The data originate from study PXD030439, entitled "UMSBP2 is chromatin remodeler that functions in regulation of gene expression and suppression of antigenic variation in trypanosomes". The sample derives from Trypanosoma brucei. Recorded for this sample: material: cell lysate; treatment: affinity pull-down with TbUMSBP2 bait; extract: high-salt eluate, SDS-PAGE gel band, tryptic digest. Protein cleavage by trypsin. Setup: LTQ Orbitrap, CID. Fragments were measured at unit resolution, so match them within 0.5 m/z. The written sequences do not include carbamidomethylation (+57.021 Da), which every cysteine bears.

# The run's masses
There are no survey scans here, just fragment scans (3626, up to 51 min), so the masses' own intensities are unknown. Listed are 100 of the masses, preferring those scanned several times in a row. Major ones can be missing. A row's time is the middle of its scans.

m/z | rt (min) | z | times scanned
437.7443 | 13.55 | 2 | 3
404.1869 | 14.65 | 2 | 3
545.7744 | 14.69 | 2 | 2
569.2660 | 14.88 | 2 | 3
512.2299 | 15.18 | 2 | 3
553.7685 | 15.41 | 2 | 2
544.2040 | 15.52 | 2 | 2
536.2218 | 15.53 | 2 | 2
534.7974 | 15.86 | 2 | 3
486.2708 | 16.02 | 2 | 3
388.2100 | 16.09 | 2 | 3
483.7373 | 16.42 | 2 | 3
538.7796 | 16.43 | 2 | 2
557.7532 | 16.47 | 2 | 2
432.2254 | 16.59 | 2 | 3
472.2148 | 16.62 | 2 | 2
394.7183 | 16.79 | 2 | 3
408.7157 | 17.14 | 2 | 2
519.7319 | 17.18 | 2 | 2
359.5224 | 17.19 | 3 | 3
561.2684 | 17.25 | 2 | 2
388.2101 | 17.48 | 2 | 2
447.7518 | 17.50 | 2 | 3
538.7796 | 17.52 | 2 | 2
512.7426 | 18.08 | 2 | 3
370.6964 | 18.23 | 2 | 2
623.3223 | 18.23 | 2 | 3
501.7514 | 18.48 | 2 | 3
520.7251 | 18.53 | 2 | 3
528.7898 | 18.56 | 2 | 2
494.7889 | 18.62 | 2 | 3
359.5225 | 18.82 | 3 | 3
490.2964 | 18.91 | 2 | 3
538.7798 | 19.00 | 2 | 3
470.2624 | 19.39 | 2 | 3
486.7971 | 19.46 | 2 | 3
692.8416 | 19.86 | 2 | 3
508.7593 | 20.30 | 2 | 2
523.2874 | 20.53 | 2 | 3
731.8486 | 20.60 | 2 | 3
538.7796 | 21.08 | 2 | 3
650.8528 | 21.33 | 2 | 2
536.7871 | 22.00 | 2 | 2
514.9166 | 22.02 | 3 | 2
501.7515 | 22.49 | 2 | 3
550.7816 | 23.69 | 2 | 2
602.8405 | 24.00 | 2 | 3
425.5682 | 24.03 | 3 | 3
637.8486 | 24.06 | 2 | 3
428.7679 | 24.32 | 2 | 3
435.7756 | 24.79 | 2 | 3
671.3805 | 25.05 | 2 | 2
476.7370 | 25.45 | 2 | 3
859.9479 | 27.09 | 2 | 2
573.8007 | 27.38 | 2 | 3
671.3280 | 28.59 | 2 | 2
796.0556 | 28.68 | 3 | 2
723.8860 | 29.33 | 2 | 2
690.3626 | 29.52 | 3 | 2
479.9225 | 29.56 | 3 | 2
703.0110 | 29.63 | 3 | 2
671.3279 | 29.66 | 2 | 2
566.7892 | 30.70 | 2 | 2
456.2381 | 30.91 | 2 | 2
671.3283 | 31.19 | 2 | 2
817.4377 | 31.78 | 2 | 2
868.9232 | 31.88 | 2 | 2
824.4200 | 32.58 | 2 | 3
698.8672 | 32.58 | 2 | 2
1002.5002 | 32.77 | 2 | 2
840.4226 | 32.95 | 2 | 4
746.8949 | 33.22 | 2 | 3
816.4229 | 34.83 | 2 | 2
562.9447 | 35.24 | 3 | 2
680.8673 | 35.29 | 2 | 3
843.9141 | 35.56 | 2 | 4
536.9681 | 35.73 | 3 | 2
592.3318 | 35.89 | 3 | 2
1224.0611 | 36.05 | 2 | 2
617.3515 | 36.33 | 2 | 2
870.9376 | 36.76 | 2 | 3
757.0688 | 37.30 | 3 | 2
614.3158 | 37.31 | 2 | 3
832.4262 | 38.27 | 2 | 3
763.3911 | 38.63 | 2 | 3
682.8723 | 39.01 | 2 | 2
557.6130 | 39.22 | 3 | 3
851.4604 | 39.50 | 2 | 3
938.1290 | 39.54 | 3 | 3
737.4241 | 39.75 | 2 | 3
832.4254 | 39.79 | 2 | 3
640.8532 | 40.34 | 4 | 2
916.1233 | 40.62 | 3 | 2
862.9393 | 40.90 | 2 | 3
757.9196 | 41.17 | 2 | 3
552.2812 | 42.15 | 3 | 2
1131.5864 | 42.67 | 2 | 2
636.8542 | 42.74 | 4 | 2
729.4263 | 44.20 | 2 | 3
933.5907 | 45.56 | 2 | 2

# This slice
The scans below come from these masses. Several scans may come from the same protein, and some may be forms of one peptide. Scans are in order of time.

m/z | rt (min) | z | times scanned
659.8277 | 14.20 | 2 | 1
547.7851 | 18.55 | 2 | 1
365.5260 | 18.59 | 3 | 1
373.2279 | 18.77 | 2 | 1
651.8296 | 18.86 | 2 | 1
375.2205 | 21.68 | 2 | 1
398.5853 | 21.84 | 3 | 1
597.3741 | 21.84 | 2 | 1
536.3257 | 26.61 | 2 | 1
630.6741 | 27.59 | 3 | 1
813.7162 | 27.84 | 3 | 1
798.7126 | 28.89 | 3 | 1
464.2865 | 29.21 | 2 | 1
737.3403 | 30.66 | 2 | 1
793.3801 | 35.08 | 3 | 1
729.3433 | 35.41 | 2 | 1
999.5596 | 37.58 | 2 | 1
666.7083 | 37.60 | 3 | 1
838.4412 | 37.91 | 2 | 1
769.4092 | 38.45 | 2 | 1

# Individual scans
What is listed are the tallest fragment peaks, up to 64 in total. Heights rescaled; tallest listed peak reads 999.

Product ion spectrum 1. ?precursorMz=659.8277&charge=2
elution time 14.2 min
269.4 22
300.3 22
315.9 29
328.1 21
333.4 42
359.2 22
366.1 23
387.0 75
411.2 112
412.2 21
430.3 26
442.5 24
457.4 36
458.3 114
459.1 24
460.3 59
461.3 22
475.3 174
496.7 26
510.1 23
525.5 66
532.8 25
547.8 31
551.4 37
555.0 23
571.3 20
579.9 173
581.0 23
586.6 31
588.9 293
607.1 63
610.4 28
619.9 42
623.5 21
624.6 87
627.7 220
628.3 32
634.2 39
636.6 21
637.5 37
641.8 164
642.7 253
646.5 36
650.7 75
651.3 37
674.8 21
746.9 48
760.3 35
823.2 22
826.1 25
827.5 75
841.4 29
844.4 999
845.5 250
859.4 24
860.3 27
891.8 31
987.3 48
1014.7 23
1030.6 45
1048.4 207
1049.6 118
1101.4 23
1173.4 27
Sequence: AAQGM(ox)PTSVQNAK - 99%
Fragment annotation:
ion	m/z
y4	460.3
y8	844.4
y10	1048.4
y11^2	588.9
y12^2	624.6
b4	328.1
b5	475.3
b8	760.3
b9	859.4
b10	987.3
b11	1101.4
y6-18	628.3
y11-18^2	579.9
b5-17	458.3
b9-18	841.4
b5-17 iso1	459.1
y4 iso1	461.3
y8 iso1	845.5
y10 iso1	1049.6

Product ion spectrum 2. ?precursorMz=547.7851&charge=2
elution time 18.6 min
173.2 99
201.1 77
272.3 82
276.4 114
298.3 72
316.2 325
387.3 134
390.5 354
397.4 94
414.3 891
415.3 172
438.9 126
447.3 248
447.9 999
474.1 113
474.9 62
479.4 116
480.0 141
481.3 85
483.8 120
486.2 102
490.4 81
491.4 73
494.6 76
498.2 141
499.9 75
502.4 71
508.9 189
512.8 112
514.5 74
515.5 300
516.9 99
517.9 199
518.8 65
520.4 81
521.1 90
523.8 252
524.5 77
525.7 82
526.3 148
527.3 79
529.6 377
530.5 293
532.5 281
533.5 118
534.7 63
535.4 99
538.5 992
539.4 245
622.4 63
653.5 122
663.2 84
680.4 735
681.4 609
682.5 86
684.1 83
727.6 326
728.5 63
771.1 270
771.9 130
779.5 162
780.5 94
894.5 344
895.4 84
Sequence: SLDVEHPAAR - 99%
Fragment annotation:
ion	m/z
y4	414.3
y5^2	276.4
y6	680.4
y7	779.5
y7^2	390.5
y8	894.5
y8^2	447.9
b2	201.1
b3	316.2
b4	415.3
b3-18	298.3
b5-18	526.3
a2	173.2
a4	387.3
parent-18^2	538.5
y7 iso1	780.5
y8 iso1	895.4

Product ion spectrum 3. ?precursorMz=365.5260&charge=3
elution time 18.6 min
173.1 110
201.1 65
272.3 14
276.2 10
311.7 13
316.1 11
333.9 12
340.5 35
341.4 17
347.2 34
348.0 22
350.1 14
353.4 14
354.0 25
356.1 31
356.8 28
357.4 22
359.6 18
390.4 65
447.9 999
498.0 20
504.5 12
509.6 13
Sequence: SLDVEHPAAR - 99%
Fragment annotation:
ion	m/z
y8^2	447.9
b2	201.1
a2	173.1

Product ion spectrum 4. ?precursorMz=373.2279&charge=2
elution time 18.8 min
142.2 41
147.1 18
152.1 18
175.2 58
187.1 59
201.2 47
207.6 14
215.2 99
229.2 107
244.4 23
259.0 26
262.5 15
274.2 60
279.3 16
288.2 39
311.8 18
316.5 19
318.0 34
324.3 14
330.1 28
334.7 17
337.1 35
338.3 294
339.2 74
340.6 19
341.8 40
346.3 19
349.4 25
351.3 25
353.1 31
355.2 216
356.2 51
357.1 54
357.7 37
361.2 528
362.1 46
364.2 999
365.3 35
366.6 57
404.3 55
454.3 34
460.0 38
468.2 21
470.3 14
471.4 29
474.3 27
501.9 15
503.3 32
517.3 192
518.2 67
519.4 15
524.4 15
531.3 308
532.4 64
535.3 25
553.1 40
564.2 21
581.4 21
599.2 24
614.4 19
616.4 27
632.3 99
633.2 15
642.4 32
Sequence: LTAEAIK - 35%; alternatively LTGLVDK - 25%
More than one sequence is compatible with the scan.
Fragment annotation, assuming the first:
ion	m/z
y5	531.3
y6	632.3
b2	215.2
b6	599.2
b5-18	468.2
b6-18	581.4
a2	187.1
parent-18^2	364.2
y5 iso1	532.4
y6 iso1	633.2

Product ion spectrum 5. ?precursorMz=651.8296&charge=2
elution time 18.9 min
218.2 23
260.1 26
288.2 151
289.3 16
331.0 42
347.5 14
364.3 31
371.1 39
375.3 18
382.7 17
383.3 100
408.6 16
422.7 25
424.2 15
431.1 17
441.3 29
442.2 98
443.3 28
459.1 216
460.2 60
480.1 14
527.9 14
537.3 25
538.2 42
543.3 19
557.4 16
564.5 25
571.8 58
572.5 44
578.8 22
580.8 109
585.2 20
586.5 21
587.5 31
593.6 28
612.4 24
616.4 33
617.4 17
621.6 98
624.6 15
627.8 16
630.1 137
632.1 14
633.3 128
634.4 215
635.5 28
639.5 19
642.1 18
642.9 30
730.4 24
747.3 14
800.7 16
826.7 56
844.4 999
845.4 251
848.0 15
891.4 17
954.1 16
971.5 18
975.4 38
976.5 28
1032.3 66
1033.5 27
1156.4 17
Relative to scan 1, the neutral mass is about 16.00 Da lighter. The peaks in common include that scan's y4 and y8. Moved by the same mass, divided by the ion's charge: scan 1's b5 to 459.1, y10 to 1032.3, y11^2 to 580.8, y12^2 to 616.4.
Sequence: AAQGMPTSVQNAK - 99%
Fragment annotation:
ion	m/z
y4	460.2
y8	844.4
y8^2	422.7
y9	975.4
y10	1032.3
y11^2	580.8
y12^2	616.4
b5	459.1
b6-18	538.2
y4-18 or b5-17	442.2
parent-18^2	642.9
y8 iso1	845.4
y9 iso1	976.5
y10 iso1	1033.5

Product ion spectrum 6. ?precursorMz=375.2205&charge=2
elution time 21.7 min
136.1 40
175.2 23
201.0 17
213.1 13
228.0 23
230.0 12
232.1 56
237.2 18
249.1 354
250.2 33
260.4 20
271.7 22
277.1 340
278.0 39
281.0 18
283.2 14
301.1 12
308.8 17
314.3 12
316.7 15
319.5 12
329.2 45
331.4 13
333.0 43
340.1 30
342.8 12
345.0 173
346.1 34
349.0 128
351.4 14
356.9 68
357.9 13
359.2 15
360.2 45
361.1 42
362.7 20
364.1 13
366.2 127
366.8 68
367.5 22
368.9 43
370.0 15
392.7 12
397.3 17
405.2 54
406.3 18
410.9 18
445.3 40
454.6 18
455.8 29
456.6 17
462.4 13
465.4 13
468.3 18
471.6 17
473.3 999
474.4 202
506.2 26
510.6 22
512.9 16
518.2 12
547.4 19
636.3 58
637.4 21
Sequence: IFGSLGR - 50%; alternatively FAVLSGR - 30%; alternatively IGFLSGR - 5%
More than one sequence is compatible with the scan.
Fragment annotation, assuming the first:
ion	m/z
y1	175.2
y2	232.1
y3	345.0
y6	636.3
b4	405.2
parent-18^2	366.2
b4 iso1	406.3
y6 iso1	637.4

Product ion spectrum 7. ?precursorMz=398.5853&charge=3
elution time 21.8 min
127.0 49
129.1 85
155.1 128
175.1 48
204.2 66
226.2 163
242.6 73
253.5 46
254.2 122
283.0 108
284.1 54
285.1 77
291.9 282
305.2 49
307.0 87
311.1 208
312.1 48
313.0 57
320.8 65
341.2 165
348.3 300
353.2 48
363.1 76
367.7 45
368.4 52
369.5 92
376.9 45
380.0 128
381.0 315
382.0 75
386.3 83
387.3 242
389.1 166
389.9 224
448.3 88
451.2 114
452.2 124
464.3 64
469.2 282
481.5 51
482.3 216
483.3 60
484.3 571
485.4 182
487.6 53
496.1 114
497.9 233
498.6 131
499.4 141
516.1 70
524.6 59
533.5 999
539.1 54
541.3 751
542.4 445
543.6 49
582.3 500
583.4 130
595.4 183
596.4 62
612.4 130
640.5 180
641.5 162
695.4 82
Sequence: KAVSILLQHGK - 99%
Fragment annotation:
ion	m/z
y2	204.2
y3	341.2
y4	469.2
y5	582.3
y5^2	291.9
y6	695.4
y6^2	348.3
y8^2	448.3
y9^2	497.9
y10^2	533.5
b4	386.3
b5	499.4
b6	612.4
b6^2	307.0
b9^2	496.1
y1-18	129.1
y5 iso1	583.4

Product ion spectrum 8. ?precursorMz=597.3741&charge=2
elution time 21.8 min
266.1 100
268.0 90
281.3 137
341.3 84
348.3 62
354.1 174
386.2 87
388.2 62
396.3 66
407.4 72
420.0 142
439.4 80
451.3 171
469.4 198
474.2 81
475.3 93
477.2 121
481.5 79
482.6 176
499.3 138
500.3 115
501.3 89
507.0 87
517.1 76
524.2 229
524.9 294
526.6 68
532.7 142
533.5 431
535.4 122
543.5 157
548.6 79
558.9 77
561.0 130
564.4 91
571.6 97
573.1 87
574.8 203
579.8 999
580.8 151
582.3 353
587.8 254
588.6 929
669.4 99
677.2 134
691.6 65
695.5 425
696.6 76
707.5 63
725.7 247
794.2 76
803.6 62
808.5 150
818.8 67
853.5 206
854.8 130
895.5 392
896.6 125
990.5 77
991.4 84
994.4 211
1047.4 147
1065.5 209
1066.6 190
The same neutral mass as scan 7, in a different charge state and at about the same time. The peaks in common include scan 7's b4, b5, y3, y4, y5, y6, y6^2 and y10^2.
Sequence: KAVSILLQHGK - 99%
Fragment annotation:
ion	m/z
y3	341.3
y4	469.4
y5	582.3
y6	695.5
y6^2	348.3
y7	808.5
y8	895.5
y9	994.4
y10	1065.5
y10^2	533.5
b4	386.2
b5	499.3
b8	853.5
b9	990.5
y4-18	451.3
y8-18^2	439.4
b7-18	707.5
parent-18^2	588.6
y6 iso1	696.6
y8 iso1	896.6

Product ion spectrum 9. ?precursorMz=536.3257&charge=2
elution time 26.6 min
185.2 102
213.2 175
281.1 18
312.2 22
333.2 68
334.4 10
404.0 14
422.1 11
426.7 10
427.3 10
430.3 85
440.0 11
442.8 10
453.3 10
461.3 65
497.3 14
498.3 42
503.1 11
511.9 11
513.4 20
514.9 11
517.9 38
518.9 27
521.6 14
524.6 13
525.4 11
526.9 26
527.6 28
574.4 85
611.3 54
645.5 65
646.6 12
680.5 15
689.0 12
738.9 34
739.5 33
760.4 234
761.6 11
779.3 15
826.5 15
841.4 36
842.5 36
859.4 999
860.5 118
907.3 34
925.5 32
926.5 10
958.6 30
Sequence: IVVDAIQSVK - 99%
Fragment annotation:
ion	m/z
y3	333.2
y4	461.3
y5	574.4
y6	645.5
y7	760.4
y8	859.4
y8^2	430.3
y9	958.6
b2	213.2
b3	312.2
b5	498.3
b6	611.3
b7	739.5
b9	925.5
y8-18	841.4
a2	185.2
y6 iso1	646.6
y7 iso1	761.6
y8 iso1	860.5
b9 iso1	926.5

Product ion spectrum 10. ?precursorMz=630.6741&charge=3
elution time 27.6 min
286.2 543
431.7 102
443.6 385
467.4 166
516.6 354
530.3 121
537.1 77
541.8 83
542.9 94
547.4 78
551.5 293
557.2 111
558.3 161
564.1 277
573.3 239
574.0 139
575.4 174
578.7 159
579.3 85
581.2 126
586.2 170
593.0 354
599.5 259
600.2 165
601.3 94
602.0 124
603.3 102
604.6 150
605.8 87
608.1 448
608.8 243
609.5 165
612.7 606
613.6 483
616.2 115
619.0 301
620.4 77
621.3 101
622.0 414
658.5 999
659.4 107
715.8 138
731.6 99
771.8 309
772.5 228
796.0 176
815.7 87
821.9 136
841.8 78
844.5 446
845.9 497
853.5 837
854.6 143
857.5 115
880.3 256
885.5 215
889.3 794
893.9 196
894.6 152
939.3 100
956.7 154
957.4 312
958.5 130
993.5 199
Sequence: LSM(ox)NITITDPTKAEAIR - 90%
Fragment annotation:
ion	m/z
y8	885.5
y8^2	443.6
y10^2	551.5
y11^2	608.1
y12^2	658.5
y14^2	771.8
y15^2	845.9
y16^2	889.3
y16^3	593.0
b5	575.4
b5-18	557.2
a5	547.4

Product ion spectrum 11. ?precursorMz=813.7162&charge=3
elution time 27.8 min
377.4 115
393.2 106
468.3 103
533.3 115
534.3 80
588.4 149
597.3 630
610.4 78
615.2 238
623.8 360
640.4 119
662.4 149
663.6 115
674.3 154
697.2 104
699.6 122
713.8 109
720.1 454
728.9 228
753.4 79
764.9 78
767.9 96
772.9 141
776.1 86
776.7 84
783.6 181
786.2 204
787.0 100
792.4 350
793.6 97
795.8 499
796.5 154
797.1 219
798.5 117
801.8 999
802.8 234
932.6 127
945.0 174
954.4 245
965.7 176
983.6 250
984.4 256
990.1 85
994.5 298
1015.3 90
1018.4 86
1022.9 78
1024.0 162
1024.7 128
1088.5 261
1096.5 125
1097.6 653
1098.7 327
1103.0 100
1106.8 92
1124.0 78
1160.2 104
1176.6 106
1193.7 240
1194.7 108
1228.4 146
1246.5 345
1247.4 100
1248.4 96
Sequence: none found

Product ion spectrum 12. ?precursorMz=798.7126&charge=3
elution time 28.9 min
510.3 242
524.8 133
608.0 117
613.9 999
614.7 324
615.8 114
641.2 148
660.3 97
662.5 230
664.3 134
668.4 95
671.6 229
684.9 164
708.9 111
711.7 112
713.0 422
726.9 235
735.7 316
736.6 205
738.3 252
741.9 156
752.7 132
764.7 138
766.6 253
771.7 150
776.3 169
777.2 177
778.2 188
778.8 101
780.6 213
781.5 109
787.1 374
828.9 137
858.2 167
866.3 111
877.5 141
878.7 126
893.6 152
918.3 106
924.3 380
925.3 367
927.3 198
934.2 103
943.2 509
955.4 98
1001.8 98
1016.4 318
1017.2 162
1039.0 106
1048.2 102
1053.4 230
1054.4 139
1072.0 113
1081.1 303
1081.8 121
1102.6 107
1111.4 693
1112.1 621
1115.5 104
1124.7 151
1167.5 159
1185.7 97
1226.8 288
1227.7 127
Sequence: ATGAQIVHTM(ox)SDLEGEEVFESK - 99%
Fragment annotation:
ion	m/z
y4	510.3
y6	738.3
y8	924.3
y9	1053.4
y12^2	684.9
y15^2	877.5
y20^2	1111.4
b13^2	671.6
b14^2	735.7
b16^2	828.9
b17^2	893.6
b18^2	943.2
b19^2	1016.4
b20^2	1081.1
b21^2	1124.7
b7 or y11^2	641.2
y9 iso1	1054.4

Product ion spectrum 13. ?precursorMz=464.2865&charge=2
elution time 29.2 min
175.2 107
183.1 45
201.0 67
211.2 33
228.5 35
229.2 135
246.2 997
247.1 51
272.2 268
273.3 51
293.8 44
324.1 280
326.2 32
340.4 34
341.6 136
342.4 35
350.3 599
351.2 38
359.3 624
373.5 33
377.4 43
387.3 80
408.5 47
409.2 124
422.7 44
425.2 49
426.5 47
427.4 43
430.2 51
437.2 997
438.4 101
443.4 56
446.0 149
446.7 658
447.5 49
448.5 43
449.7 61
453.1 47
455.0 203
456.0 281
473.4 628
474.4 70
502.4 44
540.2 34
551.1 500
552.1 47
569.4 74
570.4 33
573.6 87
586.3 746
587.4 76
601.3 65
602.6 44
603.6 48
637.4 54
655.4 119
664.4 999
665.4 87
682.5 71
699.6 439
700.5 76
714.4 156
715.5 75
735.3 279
Sequence: EVLLNIAR - 99%
Fragment annotation:
ion	m/z
y1	175.2
y2	246.2
y3	359.3
y4	473.4
y5	586.3
y6	699.6
y6^2	350.3
b2	229.2
b2-18	211.2
y4 iso1	474.4
y5 iso1	587.4
y6 iso1	700.5

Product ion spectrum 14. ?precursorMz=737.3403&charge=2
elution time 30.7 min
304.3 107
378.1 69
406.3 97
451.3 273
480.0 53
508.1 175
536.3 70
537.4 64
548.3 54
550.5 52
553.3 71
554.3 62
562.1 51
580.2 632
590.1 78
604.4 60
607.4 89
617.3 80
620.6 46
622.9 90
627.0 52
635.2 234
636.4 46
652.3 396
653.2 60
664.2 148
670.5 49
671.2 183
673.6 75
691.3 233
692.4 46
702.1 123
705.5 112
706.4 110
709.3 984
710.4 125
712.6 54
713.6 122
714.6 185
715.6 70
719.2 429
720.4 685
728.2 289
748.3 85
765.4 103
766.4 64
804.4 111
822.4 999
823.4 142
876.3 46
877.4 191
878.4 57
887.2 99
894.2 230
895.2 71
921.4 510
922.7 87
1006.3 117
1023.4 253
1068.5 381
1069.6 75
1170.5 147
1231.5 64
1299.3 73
Sequence: GANYFVLEEM(ox)ER - 99%
Fragment annotation:
ion	m/z
y2	304.3
y3	451.3
y4	580.2
y5	709.3
y6	822.4
y7	921.4
y8	1068.5
y9	1231.5
b4	406.3
b5	553.3
b6	652.3
b7	765.4
b9	1023.4
b10	1170.5
y5-18	691.3
y6-18	804.4
y9-18^2	607.4
b5-17	536.3
b6-17	635.2
b7-17	748.3
b8-18	876.3
b8-17	877.4
b9-17	1006.3
a4	378.1
parent-18^2	728.2
b6 iso1	653.2
y5-18 iso1	692.4
y5 iso1	710.4
b7 iso1	766.4
y6 iso1	823.4
b8-17 iso1	878.4
y8 iso1	1069.6

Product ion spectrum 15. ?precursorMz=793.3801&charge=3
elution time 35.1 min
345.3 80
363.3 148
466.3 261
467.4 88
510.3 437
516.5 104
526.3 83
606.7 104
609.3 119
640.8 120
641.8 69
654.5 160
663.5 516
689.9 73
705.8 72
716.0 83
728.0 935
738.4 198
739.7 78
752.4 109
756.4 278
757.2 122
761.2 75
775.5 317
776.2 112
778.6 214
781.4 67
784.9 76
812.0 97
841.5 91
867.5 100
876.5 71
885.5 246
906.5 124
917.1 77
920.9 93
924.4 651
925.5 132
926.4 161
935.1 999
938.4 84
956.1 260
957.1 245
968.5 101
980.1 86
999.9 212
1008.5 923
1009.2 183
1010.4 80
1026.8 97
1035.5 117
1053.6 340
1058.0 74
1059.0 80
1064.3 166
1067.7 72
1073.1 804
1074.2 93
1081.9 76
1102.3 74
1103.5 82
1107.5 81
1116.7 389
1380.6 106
Against scan 12, this peptide measures about 16.00 Da lighter. The peaks in common include that scan's y4, y6, y8 and y9. Shifted by that mass, divided by the ion's charge: that scan's b13^2 to 663.5, b14^2 to 728.0, b17^2 to 885.5, b18^2 to 935.1, b19^2 to 1008.5.
Sequence: ATGAQIVHTMSDLEGEEVFESK - 99%
Fragment annotation:
ion	m/z
y3	363.3
y4	510.3
y5	609.3
y6	738.4
y7	867.5
y8	924.4
y9	1053.6
y20^2	1103.5
b8	778.6
b13^2	663.5
b14^2	728.0
b15^2	756.4
b17^2	885.5
b18^2	935.1
b19^2	1008.5
b20^2	1073.1
b21^2	1116.7
y3-18	345.3
y8-18	906.5
y9-18	1035.5
b13-18^2	654.5
b16-18^2	812.0
b17-18^2	876.5
b20-18^2	1064.3
b21-18^2	1107.5
y8 iso1	925.5

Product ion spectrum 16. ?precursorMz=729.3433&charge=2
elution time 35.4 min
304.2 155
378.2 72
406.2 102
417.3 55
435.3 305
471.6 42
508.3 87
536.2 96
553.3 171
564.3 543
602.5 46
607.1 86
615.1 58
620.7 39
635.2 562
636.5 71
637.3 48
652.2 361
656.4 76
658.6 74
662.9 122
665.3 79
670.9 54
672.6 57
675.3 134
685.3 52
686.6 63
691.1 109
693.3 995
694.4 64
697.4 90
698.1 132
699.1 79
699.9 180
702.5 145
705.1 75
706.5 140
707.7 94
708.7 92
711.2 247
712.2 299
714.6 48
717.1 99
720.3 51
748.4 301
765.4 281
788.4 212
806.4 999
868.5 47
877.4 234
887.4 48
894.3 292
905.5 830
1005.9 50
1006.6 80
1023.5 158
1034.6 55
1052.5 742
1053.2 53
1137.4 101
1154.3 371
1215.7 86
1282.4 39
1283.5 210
Against scan 14, the neutral mass is about 15.99 Da lighter. Recurring here: that scan's b4, b5, b6, b7, b9 and y2. Moved by the same mass: that scan's y3 to 435.3, y4 to 564.3, y5 to 693.3, y6 to 806.4, y7 to 905.5.
Sequence: GANYFVLEEMER - 99%
Fragment annotation:
ion	m/z
y2	304.2
y3	435.3
y4	564.3
y5	693.3
y6	806.4
y7	905.5
y8	1052.5
y9	1215.7
y10^2	665.3
b4	406.2
b5	553.3
b6	652.2
b7	765.4
b8	894.3
b9	1023.5
b11	1283.5
y5-18	675.3
y6-18	788.4
y7-18	887.4
y8-18	1034.6
y10-18^2	656.4
b5-17	536.2
b6-17	635.2
b7-17	748.4
b8-17	877.4
b9-17	1006.6
b10-17	1137.4
a4	378.2
parent-18^2	720.3
y5 iso1	694.4

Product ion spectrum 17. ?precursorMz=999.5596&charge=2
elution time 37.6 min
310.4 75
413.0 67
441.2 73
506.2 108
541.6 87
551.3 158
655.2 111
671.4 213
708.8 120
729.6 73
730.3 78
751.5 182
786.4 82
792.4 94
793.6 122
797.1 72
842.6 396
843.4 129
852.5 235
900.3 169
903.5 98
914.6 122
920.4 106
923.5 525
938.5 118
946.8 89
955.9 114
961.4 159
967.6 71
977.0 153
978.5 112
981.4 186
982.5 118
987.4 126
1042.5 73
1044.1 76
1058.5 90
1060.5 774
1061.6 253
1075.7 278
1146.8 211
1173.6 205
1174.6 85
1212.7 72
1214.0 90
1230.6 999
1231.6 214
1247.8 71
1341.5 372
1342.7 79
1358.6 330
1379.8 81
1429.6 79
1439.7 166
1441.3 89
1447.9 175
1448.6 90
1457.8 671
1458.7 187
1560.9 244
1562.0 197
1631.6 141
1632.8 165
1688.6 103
Sequence: AQDLIVQGIHATSIIAGYK - 99%
Fragment annotation:
ion	m/z
y2	310.4
y5	551.3
y7	751.5
y8	852.5
y9	923.5
y10	1060.5
y11	1173.6
y12	1230.6
y13	1358.6
y14	1457.8
y14^2	729.6
y16^2	842.6
y17^2	900.3
b9	938.5
b10	1075.7
b11	1146.8
b12	1247.8
b14	1447.9
b15	1560.9
y10-18	1042.5
y12-18	1212.7
y14-18	1439.7
b9-18	920.4
b10-17	1058.5
b14-18	1429.6
y10 iso1	1061.6
y11 iso1	1174.6
y12 iso1	1231.6
y14 iso1	1458.7
b15 iso1	1562.0

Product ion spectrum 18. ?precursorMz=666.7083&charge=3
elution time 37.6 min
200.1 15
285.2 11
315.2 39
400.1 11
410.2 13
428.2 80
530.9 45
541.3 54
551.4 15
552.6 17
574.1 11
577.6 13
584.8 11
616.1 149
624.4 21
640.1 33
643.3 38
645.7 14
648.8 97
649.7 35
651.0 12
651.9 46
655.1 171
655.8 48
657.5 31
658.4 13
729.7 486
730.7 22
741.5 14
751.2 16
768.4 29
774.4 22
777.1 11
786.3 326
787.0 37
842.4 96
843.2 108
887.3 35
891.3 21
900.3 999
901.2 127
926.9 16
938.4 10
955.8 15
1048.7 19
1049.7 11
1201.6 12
The same neutral mass as scan 17, at another charge and at about the same time. Recurring here: scan 17's y14^2, y16^2 and y17^2.
Sequence: AQDLIVQGIHATSIIAGYK - 99%
Fragment annotation:
ion	m/z
y10^2	530.9
y12^2	616.1
y14^2	729.7
y15^2	786.3
y16^2	842.4
y17^2	900.3
y18^3	643.3
b2	200.1
b3	315.2
b4	428.2
b5	541.3
b7	768.4
b12^2	624.4

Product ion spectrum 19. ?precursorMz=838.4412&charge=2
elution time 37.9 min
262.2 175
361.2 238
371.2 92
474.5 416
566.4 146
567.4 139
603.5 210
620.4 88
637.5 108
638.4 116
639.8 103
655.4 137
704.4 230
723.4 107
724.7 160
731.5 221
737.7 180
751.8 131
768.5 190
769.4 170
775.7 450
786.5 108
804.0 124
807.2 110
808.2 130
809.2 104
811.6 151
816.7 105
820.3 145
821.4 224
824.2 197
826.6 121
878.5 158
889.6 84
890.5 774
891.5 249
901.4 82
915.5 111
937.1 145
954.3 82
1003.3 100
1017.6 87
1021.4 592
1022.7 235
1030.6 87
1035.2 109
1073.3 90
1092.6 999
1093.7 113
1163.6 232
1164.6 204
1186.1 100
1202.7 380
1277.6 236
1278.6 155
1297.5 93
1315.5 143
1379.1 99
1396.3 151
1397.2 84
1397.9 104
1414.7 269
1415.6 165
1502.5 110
Sequence: TLALNAAMDATELVSR - 99%
Fragment annotation:
ion	m/z
y2	262.2
y3	361.2
y4	474.5
y5	603.5
y6	704.4
y7	775.7
y8	890.5
y9	1021.4
y10	1092.6
y11	1163.6
y12	1277.6
y14^2	731.5
b7	655.4
b8	786.5
b9	901.4
b12	1202.7
b13	1315.5
b14	1414.7
b6-18	566.4
b7-18	637.5
b7-17	638.4
b8-18	768.5
a4	371.2
y8 iso1	891.5
y10 iso1	1093.7
y11 iso1	1164.6
y12 iso1	1278.6
b14 iso1	1415.6

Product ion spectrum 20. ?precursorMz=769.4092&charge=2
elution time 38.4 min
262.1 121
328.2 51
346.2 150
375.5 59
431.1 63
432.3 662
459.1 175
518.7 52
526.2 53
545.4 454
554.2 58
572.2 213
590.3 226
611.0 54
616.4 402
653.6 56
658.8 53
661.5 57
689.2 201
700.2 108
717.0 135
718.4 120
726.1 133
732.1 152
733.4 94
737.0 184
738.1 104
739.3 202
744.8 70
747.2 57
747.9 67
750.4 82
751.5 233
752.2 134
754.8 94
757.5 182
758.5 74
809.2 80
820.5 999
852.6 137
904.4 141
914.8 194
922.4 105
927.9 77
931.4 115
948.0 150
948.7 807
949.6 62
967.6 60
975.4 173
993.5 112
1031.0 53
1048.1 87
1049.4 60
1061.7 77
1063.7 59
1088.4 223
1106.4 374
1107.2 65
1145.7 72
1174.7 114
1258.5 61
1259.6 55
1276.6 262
Sequence: ESM(ox)LLQGFALGLSR - 99%
Fragment annotation:
ion	m/z
y2	262.1
y4	432.3
y5	545.4
y6	616.4
y8	820.5
y9	948.7
y10	1061.7
y11	1174.7
y12^2	661.5
b5	590.3
b6	718.4
b8	922.4
b9	993.5
b10	1106.4
b12	1276.6
b3-18	346.2
b5-18	572.2
b7-18	757.5
b8-18	904.4
b11-18	1145.7
b7-18 iso1	758.5
y9 iso1	949.6
b10 iso1	1107.2

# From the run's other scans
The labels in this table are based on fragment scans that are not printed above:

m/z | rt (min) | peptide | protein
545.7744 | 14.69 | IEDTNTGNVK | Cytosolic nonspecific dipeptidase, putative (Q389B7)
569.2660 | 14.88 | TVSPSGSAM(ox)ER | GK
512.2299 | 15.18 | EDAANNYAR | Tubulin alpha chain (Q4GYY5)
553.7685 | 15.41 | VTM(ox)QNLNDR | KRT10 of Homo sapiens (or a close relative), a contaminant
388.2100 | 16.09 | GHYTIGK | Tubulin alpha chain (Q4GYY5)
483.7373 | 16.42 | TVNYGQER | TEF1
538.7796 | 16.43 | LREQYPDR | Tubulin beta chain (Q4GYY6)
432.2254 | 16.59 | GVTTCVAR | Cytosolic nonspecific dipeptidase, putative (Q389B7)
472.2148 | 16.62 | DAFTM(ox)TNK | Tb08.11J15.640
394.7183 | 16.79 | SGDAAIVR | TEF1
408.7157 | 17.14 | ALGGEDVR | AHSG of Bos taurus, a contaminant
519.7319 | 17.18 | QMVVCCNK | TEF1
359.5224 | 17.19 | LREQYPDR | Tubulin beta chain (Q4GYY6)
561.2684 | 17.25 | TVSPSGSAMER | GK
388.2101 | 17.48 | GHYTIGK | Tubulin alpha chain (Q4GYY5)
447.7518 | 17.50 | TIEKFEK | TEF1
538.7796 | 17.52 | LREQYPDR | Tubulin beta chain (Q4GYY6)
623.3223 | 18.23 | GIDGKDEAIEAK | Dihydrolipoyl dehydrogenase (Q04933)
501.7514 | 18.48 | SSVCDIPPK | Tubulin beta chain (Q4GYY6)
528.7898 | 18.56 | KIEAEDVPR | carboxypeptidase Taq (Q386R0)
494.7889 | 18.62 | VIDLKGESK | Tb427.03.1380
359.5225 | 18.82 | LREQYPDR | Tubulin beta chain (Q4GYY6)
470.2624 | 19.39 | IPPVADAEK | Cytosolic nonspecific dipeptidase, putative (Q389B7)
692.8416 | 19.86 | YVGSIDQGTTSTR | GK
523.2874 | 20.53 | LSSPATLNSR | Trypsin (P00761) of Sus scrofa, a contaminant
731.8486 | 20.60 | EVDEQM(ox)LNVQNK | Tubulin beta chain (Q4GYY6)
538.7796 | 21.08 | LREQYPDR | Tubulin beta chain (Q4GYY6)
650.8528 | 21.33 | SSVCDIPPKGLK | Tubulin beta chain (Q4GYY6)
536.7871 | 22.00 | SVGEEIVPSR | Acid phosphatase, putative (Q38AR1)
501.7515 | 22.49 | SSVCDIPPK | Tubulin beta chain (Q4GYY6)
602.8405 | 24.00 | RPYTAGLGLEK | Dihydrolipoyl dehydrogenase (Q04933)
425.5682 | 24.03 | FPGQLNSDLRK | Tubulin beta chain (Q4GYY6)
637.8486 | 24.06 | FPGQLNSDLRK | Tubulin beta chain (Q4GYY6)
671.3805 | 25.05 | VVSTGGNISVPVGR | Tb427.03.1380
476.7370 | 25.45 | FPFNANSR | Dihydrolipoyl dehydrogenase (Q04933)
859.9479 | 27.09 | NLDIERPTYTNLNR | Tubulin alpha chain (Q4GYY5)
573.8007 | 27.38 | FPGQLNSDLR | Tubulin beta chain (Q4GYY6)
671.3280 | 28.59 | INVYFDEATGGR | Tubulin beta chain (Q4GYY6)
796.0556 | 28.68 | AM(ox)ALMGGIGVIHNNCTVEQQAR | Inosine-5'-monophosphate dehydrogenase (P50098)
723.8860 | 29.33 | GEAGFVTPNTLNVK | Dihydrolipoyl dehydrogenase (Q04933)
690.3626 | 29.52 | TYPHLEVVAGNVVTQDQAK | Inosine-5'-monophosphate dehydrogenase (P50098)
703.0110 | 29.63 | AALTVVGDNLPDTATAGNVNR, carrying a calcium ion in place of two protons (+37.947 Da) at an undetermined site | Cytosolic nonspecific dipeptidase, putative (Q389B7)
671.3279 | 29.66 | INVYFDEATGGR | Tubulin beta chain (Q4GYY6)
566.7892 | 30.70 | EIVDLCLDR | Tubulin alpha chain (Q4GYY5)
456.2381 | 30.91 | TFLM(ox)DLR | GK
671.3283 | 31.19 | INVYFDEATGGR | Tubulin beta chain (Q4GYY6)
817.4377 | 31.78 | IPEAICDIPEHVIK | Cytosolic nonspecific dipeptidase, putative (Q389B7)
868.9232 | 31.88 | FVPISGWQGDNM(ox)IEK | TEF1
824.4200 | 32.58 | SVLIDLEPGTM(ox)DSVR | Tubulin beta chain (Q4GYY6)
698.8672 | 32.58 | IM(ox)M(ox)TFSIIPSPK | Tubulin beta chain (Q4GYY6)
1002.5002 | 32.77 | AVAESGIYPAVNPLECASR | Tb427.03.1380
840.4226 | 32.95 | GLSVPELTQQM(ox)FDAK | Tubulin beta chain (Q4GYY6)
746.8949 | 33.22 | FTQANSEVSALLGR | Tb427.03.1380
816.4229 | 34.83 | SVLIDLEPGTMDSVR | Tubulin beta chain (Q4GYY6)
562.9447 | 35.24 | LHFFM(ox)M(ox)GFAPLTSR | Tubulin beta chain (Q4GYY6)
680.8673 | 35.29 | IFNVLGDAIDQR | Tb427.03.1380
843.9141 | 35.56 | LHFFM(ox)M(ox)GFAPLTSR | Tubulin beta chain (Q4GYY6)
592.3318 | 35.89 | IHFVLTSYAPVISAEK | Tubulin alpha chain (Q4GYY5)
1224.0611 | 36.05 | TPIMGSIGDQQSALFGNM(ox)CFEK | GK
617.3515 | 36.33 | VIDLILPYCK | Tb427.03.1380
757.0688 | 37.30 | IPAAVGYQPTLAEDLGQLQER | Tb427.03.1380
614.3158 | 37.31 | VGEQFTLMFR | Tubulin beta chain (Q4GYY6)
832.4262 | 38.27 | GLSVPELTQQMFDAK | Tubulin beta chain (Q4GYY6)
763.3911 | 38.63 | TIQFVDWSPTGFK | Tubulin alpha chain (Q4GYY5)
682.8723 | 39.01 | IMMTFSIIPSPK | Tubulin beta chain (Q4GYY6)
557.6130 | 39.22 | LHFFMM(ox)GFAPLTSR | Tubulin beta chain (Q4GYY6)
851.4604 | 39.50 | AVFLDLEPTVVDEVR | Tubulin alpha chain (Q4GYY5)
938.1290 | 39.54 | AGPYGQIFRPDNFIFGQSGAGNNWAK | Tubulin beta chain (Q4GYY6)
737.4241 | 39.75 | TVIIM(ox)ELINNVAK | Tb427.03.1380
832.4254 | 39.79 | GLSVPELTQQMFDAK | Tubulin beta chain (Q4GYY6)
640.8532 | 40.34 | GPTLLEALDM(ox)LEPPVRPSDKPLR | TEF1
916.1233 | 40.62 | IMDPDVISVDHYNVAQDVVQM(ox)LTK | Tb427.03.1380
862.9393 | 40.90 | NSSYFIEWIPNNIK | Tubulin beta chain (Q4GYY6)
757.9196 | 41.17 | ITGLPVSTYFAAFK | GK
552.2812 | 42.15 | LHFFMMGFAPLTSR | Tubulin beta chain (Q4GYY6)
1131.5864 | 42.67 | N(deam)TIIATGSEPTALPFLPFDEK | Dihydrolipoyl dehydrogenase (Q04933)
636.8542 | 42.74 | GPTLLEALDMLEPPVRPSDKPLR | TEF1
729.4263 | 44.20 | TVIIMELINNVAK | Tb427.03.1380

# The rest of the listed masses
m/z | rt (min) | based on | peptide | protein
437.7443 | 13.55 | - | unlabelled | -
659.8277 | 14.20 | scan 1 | AAQGM(ox)PTSVQNAK | T-complex protein 1 subunit alpha (Q381B0)
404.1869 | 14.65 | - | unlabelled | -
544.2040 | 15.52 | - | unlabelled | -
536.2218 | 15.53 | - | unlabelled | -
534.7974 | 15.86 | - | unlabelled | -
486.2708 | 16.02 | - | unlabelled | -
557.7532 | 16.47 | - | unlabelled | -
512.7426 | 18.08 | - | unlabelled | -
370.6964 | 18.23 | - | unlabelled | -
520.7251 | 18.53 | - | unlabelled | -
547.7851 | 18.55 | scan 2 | SLDVEHPAAR | T-complex protein 1 subunit alpha (Q381B0)
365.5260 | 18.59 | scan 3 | SLDVEHPAAR | T-complex protein 1 subunit alpha (Q381B0)
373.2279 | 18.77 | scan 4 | LTAEAIK (only a guess) | -
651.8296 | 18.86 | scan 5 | AAQGMPTSVQNAK | T-complex protein 1 subunit alpha (Q381B0)
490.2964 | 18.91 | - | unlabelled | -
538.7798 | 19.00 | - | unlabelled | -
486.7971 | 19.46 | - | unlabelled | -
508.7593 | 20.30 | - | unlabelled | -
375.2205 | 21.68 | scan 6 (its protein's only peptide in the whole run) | IFGSLGR (uncertain) | Uncharacterized protein (Q382K4), if the peptide is right (rests on one peptide)
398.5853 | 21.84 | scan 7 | KAVSILLQHGK | T-complex protein 1 subunit alpha (Q381B0)
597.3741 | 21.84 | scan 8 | KAVSILLQHGK | T-complex protein 1 subunit alpha (Q381B0)
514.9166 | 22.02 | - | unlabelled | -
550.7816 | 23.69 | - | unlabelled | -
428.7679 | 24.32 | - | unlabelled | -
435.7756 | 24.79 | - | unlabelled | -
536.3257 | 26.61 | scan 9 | IVVDAIQSVK | T-complex protein 1 subunit alpha (Q381B0)
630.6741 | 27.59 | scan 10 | LSM(ox)NITITDPTKAEAIR | T-complex protein 1 subunit alpha (Q381B0)
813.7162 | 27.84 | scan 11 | unlabelled | -
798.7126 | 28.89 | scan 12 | ATGAQIVHTM(ox)SDLEGEEVFESK | T-complex protein 1 subunit alpha (Q381B0)
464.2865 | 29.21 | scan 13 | EVLLNIAR | T-complex protein 1 subunit alpha (Q381B0)
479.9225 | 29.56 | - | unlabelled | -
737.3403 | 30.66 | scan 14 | GANYFVLEEM(ox)ER | T-complex protein 1 subunit alpha (Q381B0)
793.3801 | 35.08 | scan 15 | ATGAQIVHTMSDLEGEEVFESK | T-complex protein 1 subunit alpha (Q381B0)
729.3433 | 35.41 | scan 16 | GANYFVLEEMER | T-complex protein 1 subunit alpha (Q381B0)
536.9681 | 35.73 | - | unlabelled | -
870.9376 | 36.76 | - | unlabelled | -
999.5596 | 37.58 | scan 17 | AQDLIVQGIHATSIIAGYK | T-complex protein 1 subunit alpha (Q381B0)
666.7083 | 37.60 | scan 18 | AQDLIVQGIHATSIIAGYK | T-complex protein 1 subunit alpha (Q381B0)
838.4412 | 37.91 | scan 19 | TLALNAAMDATELVSR | T-complex protein 1 subunit alpha (Q381B0)
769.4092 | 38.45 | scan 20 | ESM(ox)LLQGFALGLSR | T-complex protein 1 subunit alpha (Q381B0)
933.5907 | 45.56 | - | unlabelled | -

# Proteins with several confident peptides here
- Scans 1, 2, 3, 5, 7, 8, 9, 10, 12, 13, 14, 15, 16, 17, 18, 19 and 20: 11 peptides of T-complex protein 1 subunit alpha (Tb11.01.8510, Q381B0). These scans cover residues 21-30, 61-79, 103-110, 128-137, 150-160, 164-190, 205-221, 279-300, 336-347 and 408-423 of its 505 residues.